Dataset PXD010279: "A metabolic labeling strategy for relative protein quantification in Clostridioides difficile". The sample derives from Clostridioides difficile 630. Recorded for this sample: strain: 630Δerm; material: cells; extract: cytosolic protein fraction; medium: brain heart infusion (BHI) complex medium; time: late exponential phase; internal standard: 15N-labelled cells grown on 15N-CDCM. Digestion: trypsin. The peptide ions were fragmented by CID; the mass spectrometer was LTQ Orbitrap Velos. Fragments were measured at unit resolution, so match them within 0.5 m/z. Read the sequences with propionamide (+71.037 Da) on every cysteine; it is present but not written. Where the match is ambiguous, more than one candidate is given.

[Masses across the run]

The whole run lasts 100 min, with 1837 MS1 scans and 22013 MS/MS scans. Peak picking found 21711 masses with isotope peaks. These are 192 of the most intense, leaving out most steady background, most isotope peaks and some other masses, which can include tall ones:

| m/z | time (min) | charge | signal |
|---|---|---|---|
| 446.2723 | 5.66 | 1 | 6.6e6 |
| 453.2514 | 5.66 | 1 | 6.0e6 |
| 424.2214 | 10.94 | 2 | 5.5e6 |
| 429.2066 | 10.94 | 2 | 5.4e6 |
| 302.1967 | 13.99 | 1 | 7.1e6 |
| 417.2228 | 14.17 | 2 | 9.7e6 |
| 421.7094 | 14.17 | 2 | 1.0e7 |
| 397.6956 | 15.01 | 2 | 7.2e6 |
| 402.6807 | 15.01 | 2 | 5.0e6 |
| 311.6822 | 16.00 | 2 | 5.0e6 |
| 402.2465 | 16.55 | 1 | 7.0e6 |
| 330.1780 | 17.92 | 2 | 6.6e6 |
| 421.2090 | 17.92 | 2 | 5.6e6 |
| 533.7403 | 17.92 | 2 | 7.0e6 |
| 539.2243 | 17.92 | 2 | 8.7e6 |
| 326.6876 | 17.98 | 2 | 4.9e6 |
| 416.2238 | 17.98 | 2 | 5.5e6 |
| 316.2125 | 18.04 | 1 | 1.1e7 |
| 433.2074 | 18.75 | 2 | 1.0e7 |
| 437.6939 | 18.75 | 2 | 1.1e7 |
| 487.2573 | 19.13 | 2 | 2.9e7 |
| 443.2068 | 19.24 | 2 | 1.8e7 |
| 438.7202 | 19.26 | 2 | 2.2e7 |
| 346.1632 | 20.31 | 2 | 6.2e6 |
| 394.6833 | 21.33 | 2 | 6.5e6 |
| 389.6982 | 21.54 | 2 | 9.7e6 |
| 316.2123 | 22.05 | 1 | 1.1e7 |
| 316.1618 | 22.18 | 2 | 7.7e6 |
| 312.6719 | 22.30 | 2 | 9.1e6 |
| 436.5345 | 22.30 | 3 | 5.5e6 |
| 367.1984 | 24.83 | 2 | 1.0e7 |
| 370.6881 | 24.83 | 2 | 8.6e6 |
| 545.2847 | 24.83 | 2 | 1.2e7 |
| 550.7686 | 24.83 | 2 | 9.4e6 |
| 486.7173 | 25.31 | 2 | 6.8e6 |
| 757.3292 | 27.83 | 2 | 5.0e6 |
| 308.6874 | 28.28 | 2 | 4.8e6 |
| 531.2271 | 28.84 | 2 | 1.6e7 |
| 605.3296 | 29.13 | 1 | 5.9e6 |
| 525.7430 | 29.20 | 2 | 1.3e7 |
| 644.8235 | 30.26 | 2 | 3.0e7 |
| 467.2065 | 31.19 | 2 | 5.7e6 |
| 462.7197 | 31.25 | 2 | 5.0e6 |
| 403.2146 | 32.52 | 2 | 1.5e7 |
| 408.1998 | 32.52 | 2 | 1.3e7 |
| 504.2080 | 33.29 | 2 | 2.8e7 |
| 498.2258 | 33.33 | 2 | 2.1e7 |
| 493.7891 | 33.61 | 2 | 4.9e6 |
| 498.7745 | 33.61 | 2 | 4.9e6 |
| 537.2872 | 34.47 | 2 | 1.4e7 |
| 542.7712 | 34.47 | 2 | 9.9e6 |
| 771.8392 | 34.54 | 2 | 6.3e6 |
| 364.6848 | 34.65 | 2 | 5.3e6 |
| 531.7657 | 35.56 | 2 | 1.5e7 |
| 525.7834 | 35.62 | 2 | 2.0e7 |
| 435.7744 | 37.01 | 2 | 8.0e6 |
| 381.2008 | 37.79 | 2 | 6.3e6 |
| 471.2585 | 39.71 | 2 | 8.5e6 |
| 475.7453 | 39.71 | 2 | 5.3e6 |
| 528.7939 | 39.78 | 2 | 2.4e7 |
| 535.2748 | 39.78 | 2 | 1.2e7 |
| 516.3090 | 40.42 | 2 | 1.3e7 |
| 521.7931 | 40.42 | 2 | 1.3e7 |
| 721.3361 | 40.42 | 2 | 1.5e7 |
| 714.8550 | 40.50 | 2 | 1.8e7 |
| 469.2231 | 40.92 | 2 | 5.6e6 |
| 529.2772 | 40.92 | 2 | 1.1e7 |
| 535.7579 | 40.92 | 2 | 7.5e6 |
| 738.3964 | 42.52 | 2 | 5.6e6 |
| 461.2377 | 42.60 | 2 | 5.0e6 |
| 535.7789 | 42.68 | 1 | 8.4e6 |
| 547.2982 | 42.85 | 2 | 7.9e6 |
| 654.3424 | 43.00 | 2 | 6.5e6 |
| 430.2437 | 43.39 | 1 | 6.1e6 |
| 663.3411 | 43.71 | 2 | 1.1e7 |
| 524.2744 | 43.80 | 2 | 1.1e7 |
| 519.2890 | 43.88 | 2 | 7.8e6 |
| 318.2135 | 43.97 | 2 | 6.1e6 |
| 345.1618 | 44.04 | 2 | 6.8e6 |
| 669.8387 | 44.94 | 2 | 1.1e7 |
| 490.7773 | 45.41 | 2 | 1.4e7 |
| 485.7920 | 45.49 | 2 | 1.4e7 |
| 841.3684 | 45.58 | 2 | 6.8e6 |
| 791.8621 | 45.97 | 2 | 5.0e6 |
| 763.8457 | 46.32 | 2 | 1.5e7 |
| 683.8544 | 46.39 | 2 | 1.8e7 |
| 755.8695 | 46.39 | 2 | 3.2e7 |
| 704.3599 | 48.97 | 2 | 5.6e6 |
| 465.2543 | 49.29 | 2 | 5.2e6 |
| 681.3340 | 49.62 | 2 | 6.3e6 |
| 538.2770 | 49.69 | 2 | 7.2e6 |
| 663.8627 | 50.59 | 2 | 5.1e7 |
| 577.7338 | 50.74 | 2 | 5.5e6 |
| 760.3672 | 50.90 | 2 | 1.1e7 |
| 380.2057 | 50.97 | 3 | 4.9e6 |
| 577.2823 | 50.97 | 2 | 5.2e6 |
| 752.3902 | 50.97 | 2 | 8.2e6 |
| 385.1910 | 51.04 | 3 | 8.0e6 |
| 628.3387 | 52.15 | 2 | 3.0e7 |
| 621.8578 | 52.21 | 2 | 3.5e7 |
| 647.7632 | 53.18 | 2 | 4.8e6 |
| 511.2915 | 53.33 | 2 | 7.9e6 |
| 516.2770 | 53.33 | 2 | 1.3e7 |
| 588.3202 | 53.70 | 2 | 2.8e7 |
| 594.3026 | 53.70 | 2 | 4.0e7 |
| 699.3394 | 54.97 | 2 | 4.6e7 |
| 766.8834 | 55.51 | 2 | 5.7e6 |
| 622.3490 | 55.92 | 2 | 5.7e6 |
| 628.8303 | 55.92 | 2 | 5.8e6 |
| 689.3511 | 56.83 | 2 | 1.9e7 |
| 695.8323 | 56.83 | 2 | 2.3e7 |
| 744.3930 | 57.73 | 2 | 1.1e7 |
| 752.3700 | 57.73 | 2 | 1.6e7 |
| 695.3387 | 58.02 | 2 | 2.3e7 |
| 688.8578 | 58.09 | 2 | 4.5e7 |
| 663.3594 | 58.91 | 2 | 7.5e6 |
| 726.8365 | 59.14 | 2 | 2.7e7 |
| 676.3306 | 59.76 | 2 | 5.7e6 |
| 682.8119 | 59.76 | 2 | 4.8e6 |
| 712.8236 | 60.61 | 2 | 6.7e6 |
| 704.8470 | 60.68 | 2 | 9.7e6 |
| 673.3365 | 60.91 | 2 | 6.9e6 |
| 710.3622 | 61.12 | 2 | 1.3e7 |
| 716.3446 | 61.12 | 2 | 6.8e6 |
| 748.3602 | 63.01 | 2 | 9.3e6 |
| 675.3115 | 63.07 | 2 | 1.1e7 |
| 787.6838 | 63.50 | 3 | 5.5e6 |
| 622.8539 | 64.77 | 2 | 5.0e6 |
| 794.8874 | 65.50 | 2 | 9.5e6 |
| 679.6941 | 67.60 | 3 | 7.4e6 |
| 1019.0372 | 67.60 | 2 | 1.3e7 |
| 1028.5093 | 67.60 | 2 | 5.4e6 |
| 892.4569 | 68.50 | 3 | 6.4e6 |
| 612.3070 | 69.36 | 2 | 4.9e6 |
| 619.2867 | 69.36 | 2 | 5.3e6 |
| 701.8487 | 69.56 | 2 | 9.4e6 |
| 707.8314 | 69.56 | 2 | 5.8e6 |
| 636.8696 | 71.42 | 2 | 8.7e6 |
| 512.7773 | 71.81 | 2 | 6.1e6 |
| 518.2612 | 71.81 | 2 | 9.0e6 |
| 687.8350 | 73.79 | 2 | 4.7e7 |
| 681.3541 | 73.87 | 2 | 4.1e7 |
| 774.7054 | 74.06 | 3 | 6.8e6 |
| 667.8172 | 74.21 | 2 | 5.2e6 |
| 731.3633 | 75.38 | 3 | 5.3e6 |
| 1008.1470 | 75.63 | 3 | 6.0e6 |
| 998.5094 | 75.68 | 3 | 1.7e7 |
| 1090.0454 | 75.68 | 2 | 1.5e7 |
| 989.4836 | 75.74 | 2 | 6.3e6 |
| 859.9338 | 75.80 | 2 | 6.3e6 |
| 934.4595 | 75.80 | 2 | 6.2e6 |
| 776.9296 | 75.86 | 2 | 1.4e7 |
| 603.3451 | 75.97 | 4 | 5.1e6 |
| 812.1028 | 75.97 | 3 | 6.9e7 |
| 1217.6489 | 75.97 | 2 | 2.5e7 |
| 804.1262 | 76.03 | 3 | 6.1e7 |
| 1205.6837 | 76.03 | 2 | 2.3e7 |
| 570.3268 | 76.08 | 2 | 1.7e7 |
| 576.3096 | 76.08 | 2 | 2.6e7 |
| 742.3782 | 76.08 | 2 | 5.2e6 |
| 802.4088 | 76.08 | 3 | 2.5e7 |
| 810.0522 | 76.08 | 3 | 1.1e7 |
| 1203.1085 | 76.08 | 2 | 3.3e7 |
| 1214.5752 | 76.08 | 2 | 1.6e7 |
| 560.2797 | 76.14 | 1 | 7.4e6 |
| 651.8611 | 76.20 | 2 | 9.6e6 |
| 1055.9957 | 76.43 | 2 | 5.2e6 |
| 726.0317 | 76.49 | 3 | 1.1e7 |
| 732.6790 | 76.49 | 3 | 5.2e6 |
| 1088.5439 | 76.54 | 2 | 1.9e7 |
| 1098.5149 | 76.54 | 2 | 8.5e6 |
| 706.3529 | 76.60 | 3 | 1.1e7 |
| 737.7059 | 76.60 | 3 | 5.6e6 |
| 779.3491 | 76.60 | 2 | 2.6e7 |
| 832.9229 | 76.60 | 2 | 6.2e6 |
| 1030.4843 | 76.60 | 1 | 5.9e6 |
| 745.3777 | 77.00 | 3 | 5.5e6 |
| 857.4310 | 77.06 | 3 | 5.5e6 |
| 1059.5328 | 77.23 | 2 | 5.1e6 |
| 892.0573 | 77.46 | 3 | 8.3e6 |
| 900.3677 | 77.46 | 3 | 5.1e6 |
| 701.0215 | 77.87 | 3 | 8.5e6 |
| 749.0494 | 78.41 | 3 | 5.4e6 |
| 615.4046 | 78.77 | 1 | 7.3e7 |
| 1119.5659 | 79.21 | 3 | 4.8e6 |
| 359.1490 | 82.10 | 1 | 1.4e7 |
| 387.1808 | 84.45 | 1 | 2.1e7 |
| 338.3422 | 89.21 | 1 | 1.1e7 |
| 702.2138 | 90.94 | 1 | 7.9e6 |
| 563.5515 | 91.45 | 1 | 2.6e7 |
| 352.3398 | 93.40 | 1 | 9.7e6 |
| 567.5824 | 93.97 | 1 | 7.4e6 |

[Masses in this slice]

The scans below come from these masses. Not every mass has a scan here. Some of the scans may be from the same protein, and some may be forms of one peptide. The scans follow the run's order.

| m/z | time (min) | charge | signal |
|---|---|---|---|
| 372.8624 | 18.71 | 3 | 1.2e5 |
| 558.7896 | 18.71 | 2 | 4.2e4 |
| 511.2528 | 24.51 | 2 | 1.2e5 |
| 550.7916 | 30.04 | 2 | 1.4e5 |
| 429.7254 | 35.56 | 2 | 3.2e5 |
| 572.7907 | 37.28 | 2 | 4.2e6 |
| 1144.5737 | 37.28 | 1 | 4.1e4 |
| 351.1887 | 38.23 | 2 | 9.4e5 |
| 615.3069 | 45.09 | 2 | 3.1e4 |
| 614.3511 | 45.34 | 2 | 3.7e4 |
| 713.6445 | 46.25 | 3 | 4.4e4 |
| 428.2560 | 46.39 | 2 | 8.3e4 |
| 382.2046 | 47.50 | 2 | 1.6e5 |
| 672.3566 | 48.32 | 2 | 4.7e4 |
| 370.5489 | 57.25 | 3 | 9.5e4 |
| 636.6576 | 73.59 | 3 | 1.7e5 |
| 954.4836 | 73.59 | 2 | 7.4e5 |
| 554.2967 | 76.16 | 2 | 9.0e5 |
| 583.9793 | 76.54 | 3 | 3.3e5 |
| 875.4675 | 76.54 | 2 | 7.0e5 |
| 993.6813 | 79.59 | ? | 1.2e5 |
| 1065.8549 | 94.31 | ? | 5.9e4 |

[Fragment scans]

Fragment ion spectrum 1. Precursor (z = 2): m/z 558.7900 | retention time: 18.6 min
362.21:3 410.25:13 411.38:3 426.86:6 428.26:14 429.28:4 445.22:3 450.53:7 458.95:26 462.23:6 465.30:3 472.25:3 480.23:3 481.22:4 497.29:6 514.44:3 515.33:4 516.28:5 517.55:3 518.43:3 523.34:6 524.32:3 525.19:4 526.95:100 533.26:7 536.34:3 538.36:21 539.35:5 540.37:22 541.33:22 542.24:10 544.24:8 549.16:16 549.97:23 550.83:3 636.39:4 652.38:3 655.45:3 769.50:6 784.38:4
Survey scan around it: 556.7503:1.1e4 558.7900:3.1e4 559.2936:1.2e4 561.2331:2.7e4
Interpreted peaks:
m/z 362.21: y3
m/z 655.45: y6
m/z 769.50: y7
m/z 458.95: y8²⁺
m/z 462.23: b4
m/z 538.36: y5-H2O
m/z 445.22: b4-NH3
m/z 544.24: b5-NH3
m/z 549.97: precursor-H2O²⁺
Assignment: AEM[Oxidation]NVPPSKK, 99%
Source protein: Valine--tRNA ligase (valS, Q180A1)

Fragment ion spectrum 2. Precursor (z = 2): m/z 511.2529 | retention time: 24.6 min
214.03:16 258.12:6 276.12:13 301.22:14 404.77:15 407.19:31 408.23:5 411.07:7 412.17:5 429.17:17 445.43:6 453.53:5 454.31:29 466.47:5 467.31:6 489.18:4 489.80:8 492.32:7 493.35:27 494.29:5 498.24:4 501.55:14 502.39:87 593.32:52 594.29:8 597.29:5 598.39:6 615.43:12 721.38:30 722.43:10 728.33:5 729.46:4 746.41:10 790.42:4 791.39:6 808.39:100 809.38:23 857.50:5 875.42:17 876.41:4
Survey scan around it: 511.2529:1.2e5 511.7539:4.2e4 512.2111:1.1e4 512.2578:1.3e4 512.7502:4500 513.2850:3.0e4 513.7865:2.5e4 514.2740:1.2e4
Interpreted peaks:
m/z 276.12: y2
m/z 407.19: y3
m/z 593.32: y5
m/z 721.38: y6
m/z 808.39: y7
m/z 404.77: y7²⁺
m/z 454.31: y8²⁺
m/z 214.03: b3
m/z 301.22: b4
m/z 429.17: b5
m/z 615.43: b7
m/z 746.41: b8
m/z 875.42: b9
m/z 258.12: y2-H2O
m/z 489.18: y4-NH3
m/z 790.42: y7-H2O
m/z 791.39: y7-NH3
m/z 498.24: b6-H2O
m/z 597.29: b7-H2O
m/z 598.39: b7-NH3
m/z 728.33: b8-H2O
m/z 857.50: b9-H2O
m/z 502.39: precursor-H2O²⁺
m/z 408.23: y3 13C
m/z 594.29: y5 13C
m/z 722.43: y6 13C
m/z 809.38: y7 13C
m/z 876.41: b9 13C
Assignment: GGVSQSVMEK, 99%
Source protein: (R)-2-hydroxy-4-methylpentanoate CoA-transferase (hadA, Q5U921)

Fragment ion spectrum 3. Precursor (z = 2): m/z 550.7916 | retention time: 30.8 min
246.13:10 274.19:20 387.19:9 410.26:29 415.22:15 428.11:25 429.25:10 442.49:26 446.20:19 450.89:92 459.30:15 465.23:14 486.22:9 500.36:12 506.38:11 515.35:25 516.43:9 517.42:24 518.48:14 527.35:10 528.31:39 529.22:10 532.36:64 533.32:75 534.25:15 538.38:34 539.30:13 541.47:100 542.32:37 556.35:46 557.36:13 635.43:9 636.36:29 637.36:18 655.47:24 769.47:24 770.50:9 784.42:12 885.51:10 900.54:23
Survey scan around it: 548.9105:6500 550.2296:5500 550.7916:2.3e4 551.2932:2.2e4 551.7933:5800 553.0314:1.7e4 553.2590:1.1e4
Compared with scan 1, this peptide measures about 16.00 Da lighter. The peaks in common include scan 1's y6 and y7. Shifted by that mass, divided by the ion's charge: that scan's b4 to 446.20, y8²⁺ to 450.89.
Interpreted peaks:
m/z 459.30: y4
m/z 556.35: y5
m/z 655.47: y6
m/z 769.47: y7
m/z 900.54: y8
m/z 450.89: y8²⁺
m/z 515.35: y9²⁺
m/z 446.20: b4
m/z 428.11: b4-H2O
m/z 541.47: precursor-H2O²⁺
m/z 557.36: y5 13C
m/z 770.50: y7 13C
Assignment: AEMNVPPSKK, 99%
Source protein: Valine--tRNA ligase (valS, Q180A1)

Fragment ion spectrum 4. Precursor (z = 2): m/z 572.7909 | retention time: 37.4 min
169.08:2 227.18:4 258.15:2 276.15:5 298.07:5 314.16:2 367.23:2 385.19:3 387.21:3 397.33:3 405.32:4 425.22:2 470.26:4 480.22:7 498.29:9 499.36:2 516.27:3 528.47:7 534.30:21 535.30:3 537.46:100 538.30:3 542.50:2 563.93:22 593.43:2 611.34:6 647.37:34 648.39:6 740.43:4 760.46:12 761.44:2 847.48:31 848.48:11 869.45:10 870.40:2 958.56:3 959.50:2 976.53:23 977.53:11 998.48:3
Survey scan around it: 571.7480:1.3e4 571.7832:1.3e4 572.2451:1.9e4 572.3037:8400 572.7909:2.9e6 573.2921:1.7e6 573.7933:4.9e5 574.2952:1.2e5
Interpreted peaks:
m/z 276.15: y2
m/z 405.32: y3
m/z 534.30: y4
m/z 647.37: y5
m/z 760.46: y6
m/z 847.48: y7
m/z 976.53: y8
m/z 537.46: y9²⁺
m/z 169.08: b2
m/z 298.07: b3
m/z 385.19: b4
m/z 498.29: b5
m/z 611.34: b6
m/z 740.43: b7
m/z 869.45: b8
m/z 998.48: b9
m/z 258.15: y2-H2O
m/z 387.21: y3-H2O
m/z 516.27: y4-H2O
m/z 958.56: y8-H2O
m/z 367.23: b4-H2O
m/z 593.43: b6-H2O
m/z 470.26: a5
m/z 563.93: precursor-H2O²⁺
m/z 499.36: b5 13C
m/z 535.30: y4 13C
m/z 648.39: y5 13C
m/z 761.44: y6 13C
m/z 848.48: y7 13C
m/z 870.40: b8 13C
m/z 977.53: y8 13C
Assignment: APESLIEEEK, 99%
Source protein: Valine--tRNA ligase (valS, Q180A1)

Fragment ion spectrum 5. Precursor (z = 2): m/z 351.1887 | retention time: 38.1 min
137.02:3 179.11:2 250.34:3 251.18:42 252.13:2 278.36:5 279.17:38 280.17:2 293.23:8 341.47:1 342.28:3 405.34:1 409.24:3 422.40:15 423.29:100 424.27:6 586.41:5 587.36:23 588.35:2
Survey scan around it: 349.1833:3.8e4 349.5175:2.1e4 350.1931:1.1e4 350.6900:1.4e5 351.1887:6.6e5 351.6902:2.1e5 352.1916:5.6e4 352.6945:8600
Interpreted peaks: -
Assignment: not identified

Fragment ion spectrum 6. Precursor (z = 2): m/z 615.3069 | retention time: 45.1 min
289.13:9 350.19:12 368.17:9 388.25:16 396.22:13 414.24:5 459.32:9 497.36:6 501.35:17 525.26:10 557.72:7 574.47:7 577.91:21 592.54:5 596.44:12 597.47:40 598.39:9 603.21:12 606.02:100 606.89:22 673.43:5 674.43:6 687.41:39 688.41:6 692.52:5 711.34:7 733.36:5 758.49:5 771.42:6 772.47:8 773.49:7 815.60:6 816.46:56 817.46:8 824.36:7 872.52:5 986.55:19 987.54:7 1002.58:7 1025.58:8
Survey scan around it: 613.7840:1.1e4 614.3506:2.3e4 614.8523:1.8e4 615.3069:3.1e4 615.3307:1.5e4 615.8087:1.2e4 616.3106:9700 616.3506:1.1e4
Interpreted peaks:
m/z 289.13: y2
m/z 388.25: y3
m/z 501.35: y4
m/z 687.41: y6
m/z 816.46: y7
m/z 986.55: y9
m/z 414.24: b4
m/z 396.22: b4-H2O
m/z 525.26: b5-H2O
m/z 596.44: b6-H2O
m/z 711.34: b7-H2O
m/z 824.36: b8-H2O
m/z 606.02: precursor-H2O²⁺
m/z 688.41: y6 13C
m/z 817.46: y7 13C
m/z 987.54: y9 13C
Assignment: ENGIEADIVNR, 99%
Source protein: Carbamoyl phosphate synthase large chain (carB1, Q181J0)

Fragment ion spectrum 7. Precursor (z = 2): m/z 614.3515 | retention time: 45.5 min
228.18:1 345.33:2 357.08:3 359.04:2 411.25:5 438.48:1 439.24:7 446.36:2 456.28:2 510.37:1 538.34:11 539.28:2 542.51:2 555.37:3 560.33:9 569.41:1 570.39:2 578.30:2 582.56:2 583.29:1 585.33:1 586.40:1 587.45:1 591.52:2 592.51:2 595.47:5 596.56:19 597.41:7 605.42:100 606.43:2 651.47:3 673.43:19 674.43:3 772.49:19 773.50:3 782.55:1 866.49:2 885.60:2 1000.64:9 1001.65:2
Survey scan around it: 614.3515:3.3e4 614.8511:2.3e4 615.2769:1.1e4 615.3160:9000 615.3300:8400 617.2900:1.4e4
Interpreted peaks:
m/z 446.36: y4
m/z 560.33: y5
m/z 673.43: y6
m/z 772.49: y7
m/z 885.60: y8
m/z 1000.64: y9
m/z 555.37: b5
m/z 439.24: b4-NH3
m/z 538.34: b5-NH3
m/z 651.47: b6-NH3
m/z 605.42: precursor-H2O²⁺
m/z 539.28: b5-NH3 13C
m/z 674.43: y6 13C
m/z 773.50: y7 13C
m/z 1001.65: y9 13C
Assignment: QVDIVINTPTK, 99%
Source protein: Carbamoyl phosphate synthase large chain (carB1, Q181J0)

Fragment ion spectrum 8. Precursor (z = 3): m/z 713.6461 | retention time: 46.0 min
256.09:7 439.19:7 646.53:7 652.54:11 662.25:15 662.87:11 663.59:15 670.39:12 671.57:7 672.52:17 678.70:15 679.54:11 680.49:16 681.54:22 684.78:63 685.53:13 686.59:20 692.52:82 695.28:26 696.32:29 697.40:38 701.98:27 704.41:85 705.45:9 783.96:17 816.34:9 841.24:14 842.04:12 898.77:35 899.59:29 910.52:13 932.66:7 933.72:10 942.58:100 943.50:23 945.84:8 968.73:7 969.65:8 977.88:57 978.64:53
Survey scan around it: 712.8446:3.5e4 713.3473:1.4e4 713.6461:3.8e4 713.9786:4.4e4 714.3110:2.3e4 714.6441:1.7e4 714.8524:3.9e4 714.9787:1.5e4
Interpreted peaks:
m/z 932.66: y8
m/z 662.25: y11²⁺
m/z 783.96: y13²⁺
m/z 841.24: y14²⁺
m/z 898.77: y15²⁺
m/z 942.58: y16²⁺
m/z 977.88: y17²⁺
m/z 652.54: y17³⁺
m/z 684.78: y18³⁺
m/z 256.09: b3
m/z 816.34: b8
Assignment: SPASDDENPM[Oxidation]FELEN[Deamidated]GNKK, 65%; else SPASDDENPM[Oxidation]FELENGN[Deamidated]KK, 10%
These differ only in where the modification sits.
Source protein: (R)-2-hydroxy-4-methylpentanoate CoA-transferase (hadA, Q5U921), if the peptide is right

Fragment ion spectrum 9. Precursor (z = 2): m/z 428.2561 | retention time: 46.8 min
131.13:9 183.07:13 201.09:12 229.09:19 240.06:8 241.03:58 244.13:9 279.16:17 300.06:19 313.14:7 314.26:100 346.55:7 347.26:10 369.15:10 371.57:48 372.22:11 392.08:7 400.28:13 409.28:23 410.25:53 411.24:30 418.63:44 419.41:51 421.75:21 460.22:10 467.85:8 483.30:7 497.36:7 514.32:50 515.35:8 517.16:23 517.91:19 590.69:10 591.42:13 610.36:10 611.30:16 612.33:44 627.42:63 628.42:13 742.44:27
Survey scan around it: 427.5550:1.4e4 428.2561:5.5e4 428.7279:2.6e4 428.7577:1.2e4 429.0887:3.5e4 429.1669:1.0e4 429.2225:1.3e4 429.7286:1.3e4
Interpreted peaks:
m/z 244.13: y2
m/z 400.28: y3
m/z 514.32: y4
m/z 627.42: y5
m/z 742.44: y6
m/z 371.57: y6²⁺
m/z 229.09: b2
m/z 612.33: b5
m/z 497.36: y4-NH3
m/z 610.36: y5-NH3
m/z 201.09: a2
m/z 314.26: a3
m/z 419.41: precursor-H2O²⁺
m/z 515.35: y4 13C
m/z 628.42: y5 13C
Assignment: LDINRPK, 99%
Source protein: Carbamoyl phosphate synthase large chain (carB1, Q181J0)

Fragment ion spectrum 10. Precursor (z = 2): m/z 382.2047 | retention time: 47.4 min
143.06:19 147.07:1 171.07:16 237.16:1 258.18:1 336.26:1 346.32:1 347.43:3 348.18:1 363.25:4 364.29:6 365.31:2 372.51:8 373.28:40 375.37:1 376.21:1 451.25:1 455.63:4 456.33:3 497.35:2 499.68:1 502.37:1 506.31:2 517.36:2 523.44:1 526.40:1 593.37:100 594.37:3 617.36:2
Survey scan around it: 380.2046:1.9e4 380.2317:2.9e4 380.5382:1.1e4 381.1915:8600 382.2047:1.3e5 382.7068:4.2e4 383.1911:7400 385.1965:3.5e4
Interpreted peaks:
m/z 593.37: y5
m/z 171.07: b2
m/z 617.36: b6
m/z 143.06: a2
m/z 594.37: y5 13C
Assignment: GISDLMK, 95%
Source protein: Carbamoyl phosphate synthase large chain (carB1, Q181J0)

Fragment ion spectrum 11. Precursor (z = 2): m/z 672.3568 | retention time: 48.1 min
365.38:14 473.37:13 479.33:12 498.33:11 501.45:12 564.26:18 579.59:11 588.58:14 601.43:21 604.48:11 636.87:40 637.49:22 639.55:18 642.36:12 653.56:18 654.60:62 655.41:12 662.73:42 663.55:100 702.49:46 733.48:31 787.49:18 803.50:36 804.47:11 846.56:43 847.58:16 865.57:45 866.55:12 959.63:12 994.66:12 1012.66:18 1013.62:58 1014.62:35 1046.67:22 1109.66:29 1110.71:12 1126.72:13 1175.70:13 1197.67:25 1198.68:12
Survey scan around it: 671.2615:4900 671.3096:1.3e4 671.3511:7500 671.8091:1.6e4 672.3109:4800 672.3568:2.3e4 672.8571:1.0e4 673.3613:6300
Relative to scan 4, this peptide measures about 199.13 Da heavier. Shared peaks include scan 4's b5. Moved by the same mass: scan 4's b9 to 1197.67 (b11 here), y3 to 604.48 (y5 here), y4 to 733.48 (y6 here), y5 to 846.56 (y7 here), y6 to 959.63 (y8 here).
Interpreted peaks:
m/z 604.48: y5
m/z 733.48: y6
m/z 846.56: y7
m/z 959.63: y8
m/z 1046.67: y9
m/z 1175.70: y10
m/z 588.58: y10²⁺
m/z 636.87: y11²⁺
m/z 498.33: b5
m/z 1126.72: b10
m/z 1197.67: b11
m/z 1109.66: b10-NH3
m/z 663.55: precursor-H2O²⁺
m/z 847.58: y7 13C
m/z 1110.71: b10-NH3 13C
m/z 1198.68: b11 13C
Assignment: APESLIEEEKAK, 99%
Source protein: Valine--tRNA ligase (valS, Q180A1)

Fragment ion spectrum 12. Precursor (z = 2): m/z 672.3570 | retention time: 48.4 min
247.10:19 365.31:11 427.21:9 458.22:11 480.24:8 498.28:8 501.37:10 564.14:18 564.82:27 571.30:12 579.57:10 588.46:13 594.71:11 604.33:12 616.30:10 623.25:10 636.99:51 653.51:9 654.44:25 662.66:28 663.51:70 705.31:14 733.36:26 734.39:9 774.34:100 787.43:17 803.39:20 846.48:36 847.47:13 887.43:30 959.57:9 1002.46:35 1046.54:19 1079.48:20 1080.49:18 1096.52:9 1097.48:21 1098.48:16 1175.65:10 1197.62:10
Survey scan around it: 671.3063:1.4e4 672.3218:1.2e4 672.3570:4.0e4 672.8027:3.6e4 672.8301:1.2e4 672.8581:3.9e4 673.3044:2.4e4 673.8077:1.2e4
Same precursor as scan 11 and at about the same time. Shared peaks include that scan's y5, y6, y7, y8, y9, y10, y10²⁺ and y11²⁺.
Interpreted peaks:
m/z 604.33: y5
m/z 733.36: y6
m/z 846.48: y7
m/z 959.57: y8
m/z 1046.54: y9
m/z 1175.65: y10
m/z 588.46: y10²⁺
m/z 636.99: y11²⁺
m/z 498.28: b5
m/z 1197.62: b11
m/z 458.22: y4-NH3
m/z 480.24: b5-H2O or y8²⁺
m/z 663.51: precursor-H2O²⁺
m/z 734.39: y6 13C
m/z 847.47: y7 13C
Assignment: APESLIEEEKAK, 99%
Source protein: Valine--tRNA ligase (valS, Q180A1)

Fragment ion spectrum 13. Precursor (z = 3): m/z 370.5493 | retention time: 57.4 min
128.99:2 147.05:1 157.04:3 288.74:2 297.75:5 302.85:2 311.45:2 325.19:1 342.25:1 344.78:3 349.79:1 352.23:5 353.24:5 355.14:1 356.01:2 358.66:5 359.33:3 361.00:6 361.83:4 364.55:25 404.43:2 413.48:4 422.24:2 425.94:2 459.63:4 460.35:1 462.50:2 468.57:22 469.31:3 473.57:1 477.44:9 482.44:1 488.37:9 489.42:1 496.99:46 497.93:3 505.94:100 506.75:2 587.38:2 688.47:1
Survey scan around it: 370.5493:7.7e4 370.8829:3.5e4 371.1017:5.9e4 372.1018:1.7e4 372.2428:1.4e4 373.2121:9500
Interpreted peaks:
m/z 359.33: y3
m/z 488.37: y4
m/z 344.78: y6²⁺
m/z 413.48: y7²⁺
m/z 477.44: y8²⁺
m/z 505.94: y9²⁺
m/z 157.04: b2
m/z 468.57: y8-H2O²⁺
m/z 496.99: y9-H2O²⁺
m/z 364.55: precursor-H2O³⁺
m/z 489.42: y4 13C
Assignment: VGQHTVEVLK, 99%
Source protein: (R)-2-hydroxy-4-methylpentanoate CoA-transferase (hadA, Q5U921)

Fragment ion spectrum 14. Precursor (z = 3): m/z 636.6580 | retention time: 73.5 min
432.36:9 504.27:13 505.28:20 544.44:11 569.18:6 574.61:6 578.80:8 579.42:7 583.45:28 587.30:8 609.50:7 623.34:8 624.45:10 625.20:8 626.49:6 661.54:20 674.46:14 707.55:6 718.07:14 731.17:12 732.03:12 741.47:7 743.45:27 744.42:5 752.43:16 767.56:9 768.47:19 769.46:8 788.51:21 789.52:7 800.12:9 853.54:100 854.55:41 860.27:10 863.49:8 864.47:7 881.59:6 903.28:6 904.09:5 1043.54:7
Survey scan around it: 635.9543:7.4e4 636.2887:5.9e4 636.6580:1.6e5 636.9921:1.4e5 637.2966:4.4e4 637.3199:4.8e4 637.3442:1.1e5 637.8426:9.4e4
Interpreted peaks:
m/z 623.34: y5
m/z 752.43: y6
m/z 583.45: y10²⁺
m/z 661.54: y12²⁺
m/z 718.07: y13²⁺
m/z 767.56: y14²⁺
m/z 860.27: y16²⁺
m/z 587.30: b6
m/z 1043.54: b11
m/z 578.80: b12²⁺
m/z 800.12: b16²⁺
m/z 881.59: b17²⁺
m/z 743.45: b8 or b15²⁺
Assignment: STGEVLGVGENLEEALYK, 99%
Source protein: Carbamoyl phosphate synthase large chain (carB1, Q181J0)

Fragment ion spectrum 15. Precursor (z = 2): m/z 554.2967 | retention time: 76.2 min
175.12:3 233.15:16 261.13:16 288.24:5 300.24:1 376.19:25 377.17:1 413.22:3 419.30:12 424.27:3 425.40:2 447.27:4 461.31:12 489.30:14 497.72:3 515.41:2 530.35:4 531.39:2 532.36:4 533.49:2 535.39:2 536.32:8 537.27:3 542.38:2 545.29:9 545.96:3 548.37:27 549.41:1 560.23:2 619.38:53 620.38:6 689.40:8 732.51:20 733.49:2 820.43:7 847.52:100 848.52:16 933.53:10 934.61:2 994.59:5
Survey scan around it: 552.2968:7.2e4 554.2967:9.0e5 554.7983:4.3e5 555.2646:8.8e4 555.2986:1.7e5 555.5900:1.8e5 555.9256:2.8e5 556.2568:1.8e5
Interpreted peaks:
m/z 175.12: y1
m/z 288.24: y2
m/z 419.30: y3
m/z 548.37: y4
m/z 619.38: y5
m/z 732.51: y6
m/z 847.52: y7
m/z 424.27: y7²⁺
m/z 994.59: y8
m/z 497.72: y8²⁺
m/z 261.13: b2
m/z 376.19: b3
m/z 489.30: b4
m/z 560.23: b5
m/z 689.40: b6
m/z 820.43: b7
m/z 933.53: b8
m/z 530.35: y4-H2O
m/z 542.38: b5-H2O
m/z 233.15: a2
m/z 461.31: a4
m/z 532.36: a5
m/z 545.29: precursor-H2O²⁺
m/z 377.17: b3 13C
m/z 549.41: y4 13C
m/z 620.38: y5 13C
m/z 733.49: y6 13C
m/z 848.52: y7 13C
m/z 934.61: b8 13C
Assignment: LFDLAEMIR, 99%
Source protein: Carbamoyl phosphate synthase large chain (carB1, Q181J0)

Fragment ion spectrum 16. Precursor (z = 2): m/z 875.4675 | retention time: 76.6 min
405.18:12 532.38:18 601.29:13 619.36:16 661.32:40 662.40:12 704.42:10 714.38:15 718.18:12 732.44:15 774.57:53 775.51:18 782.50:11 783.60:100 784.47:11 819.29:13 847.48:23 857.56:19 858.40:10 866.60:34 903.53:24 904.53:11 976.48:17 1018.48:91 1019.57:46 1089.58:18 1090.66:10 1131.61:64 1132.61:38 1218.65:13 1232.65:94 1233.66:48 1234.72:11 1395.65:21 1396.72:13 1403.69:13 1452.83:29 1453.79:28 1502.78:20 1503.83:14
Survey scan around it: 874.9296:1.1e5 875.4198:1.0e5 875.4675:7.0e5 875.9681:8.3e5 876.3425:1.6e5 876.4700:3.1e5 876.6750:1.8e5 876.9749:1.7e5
Interpreted peaks:
m/z 532.38: y5
m/z 661.32: y6
m/z 774.57: y7
m/z 903.53: y8
m/z 1018.48: y9
m/z 1131.61: y10
m/z 1232.65: y11
m/z 1395.65: y12
m/z 1452.83: y13
m/z 783.60: y14²⁺
m/z 619.36: b6
m/z 732.44: b7
m/z 847.48: b8
m/z 976.48: b9
m/z 1089.58: b10
m/z 1218.65: b11
m/z 1403.69: b13
m/z 1502.78: b14
m/z 601.29: b6-H2O
m/z 714.38: b7-H2O
m/z 704.42: a7
m/z 866.60: precursor-H2O²⁺
m/z 662.40: y6 13C
m/z 775.51: y7 13C
m/z 904.53: y8 13C
m/z 1019.57: y9 13C
m/z 1090.66: b10 13C
m/z 1132.61: y10 13C
m/z 1233.66: y11 13C
m/z 1396.72: y12 13C
m/z 1453.79: y13 13C
m/z 1503.83: b14 13C
Assignment: IALGYTLDEIENAVTK, 99%
Source protein: Carbamoyl phosphate synthase large chain (carB1, Q181J0)

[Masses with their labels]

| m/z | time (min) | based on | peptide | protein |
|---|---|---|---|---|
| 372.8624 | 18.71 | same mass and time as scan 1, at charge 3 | AEM[Oxidation]NVPPSKK | valS |
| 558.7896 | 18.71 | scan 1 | AEM[Oxidation]NVPPSKK | valS |
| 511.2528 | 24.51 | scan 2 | GGVSQSVMEK | hadA |
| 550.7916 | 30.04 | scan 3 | AEMNVPPSKK | valS |
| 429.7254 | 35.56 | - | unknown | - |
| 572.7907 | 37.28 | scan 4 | APESLIEEEK | valS |
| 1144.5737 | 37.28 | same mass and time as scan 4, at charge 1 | APESLIEEEK | valS |
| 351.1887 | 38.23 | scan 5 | unknown | - |
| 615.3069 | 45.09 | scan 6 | ENGIEADIVNR | carB1 |
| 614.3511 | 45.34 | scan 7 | QVDIVINTPTK | carB1 |
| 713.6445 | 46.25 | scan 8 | SPASDDENPM[Oxidation]FELEN[Deamidated]GNKK (uncertain) | hadA, if the peptide is right |
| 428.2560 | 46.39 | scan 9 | LDINRPK | carB1 |
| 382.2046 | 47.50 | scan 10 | GISDLMK | carB1 |
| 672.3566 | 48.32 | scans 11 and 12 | APESLIEEEKAK | valS |
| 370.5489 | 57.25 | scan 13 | VGQHTVEVLK | hadA |
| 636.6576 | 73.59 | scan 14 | STGEVLGVGENLEEALYK | carB1 |
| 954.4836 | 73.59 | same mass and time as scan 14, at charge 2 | STGEVLGVGENLEEALYK | carB1 |
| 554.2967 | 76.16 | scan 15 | LFDLAEMIR | carB1 |
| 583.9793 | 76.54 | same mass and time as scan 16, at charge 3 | IALGYTLDEIENAVTK | carB1 |
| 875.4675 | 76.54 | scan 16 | IALGYTLDEIENAVTK | carB1 |
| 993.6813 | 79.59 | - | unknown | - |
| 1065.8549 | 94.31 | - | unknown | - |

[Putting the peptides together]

- Scans 1, 3, 4, 11 and 12: 3 peptides of Valine--tRNA ligase (valS, Q180A1). These scans cover residues 747-756 and 854-865 of its 888 residues.
- Scans 2 and 13: 2 peptides of (R)-2-hydroxy-4-methylpentanoate CoA-transferase (hadA, Q5U921). These scans cover residues 149-158 and 370-379 of its 399 residues. Scan 8 may belong here too.
- Scans 6, 7, 9, 10, 14, 15 and 16: 7 peptides of Carbamoyl phosphate synthase large chain (carB1, Q181J0). These scans cover residues 325-340, 432-440, 497-503, 680-686, 909-926, 980-990 and 1006-1016 of its 1068 residues.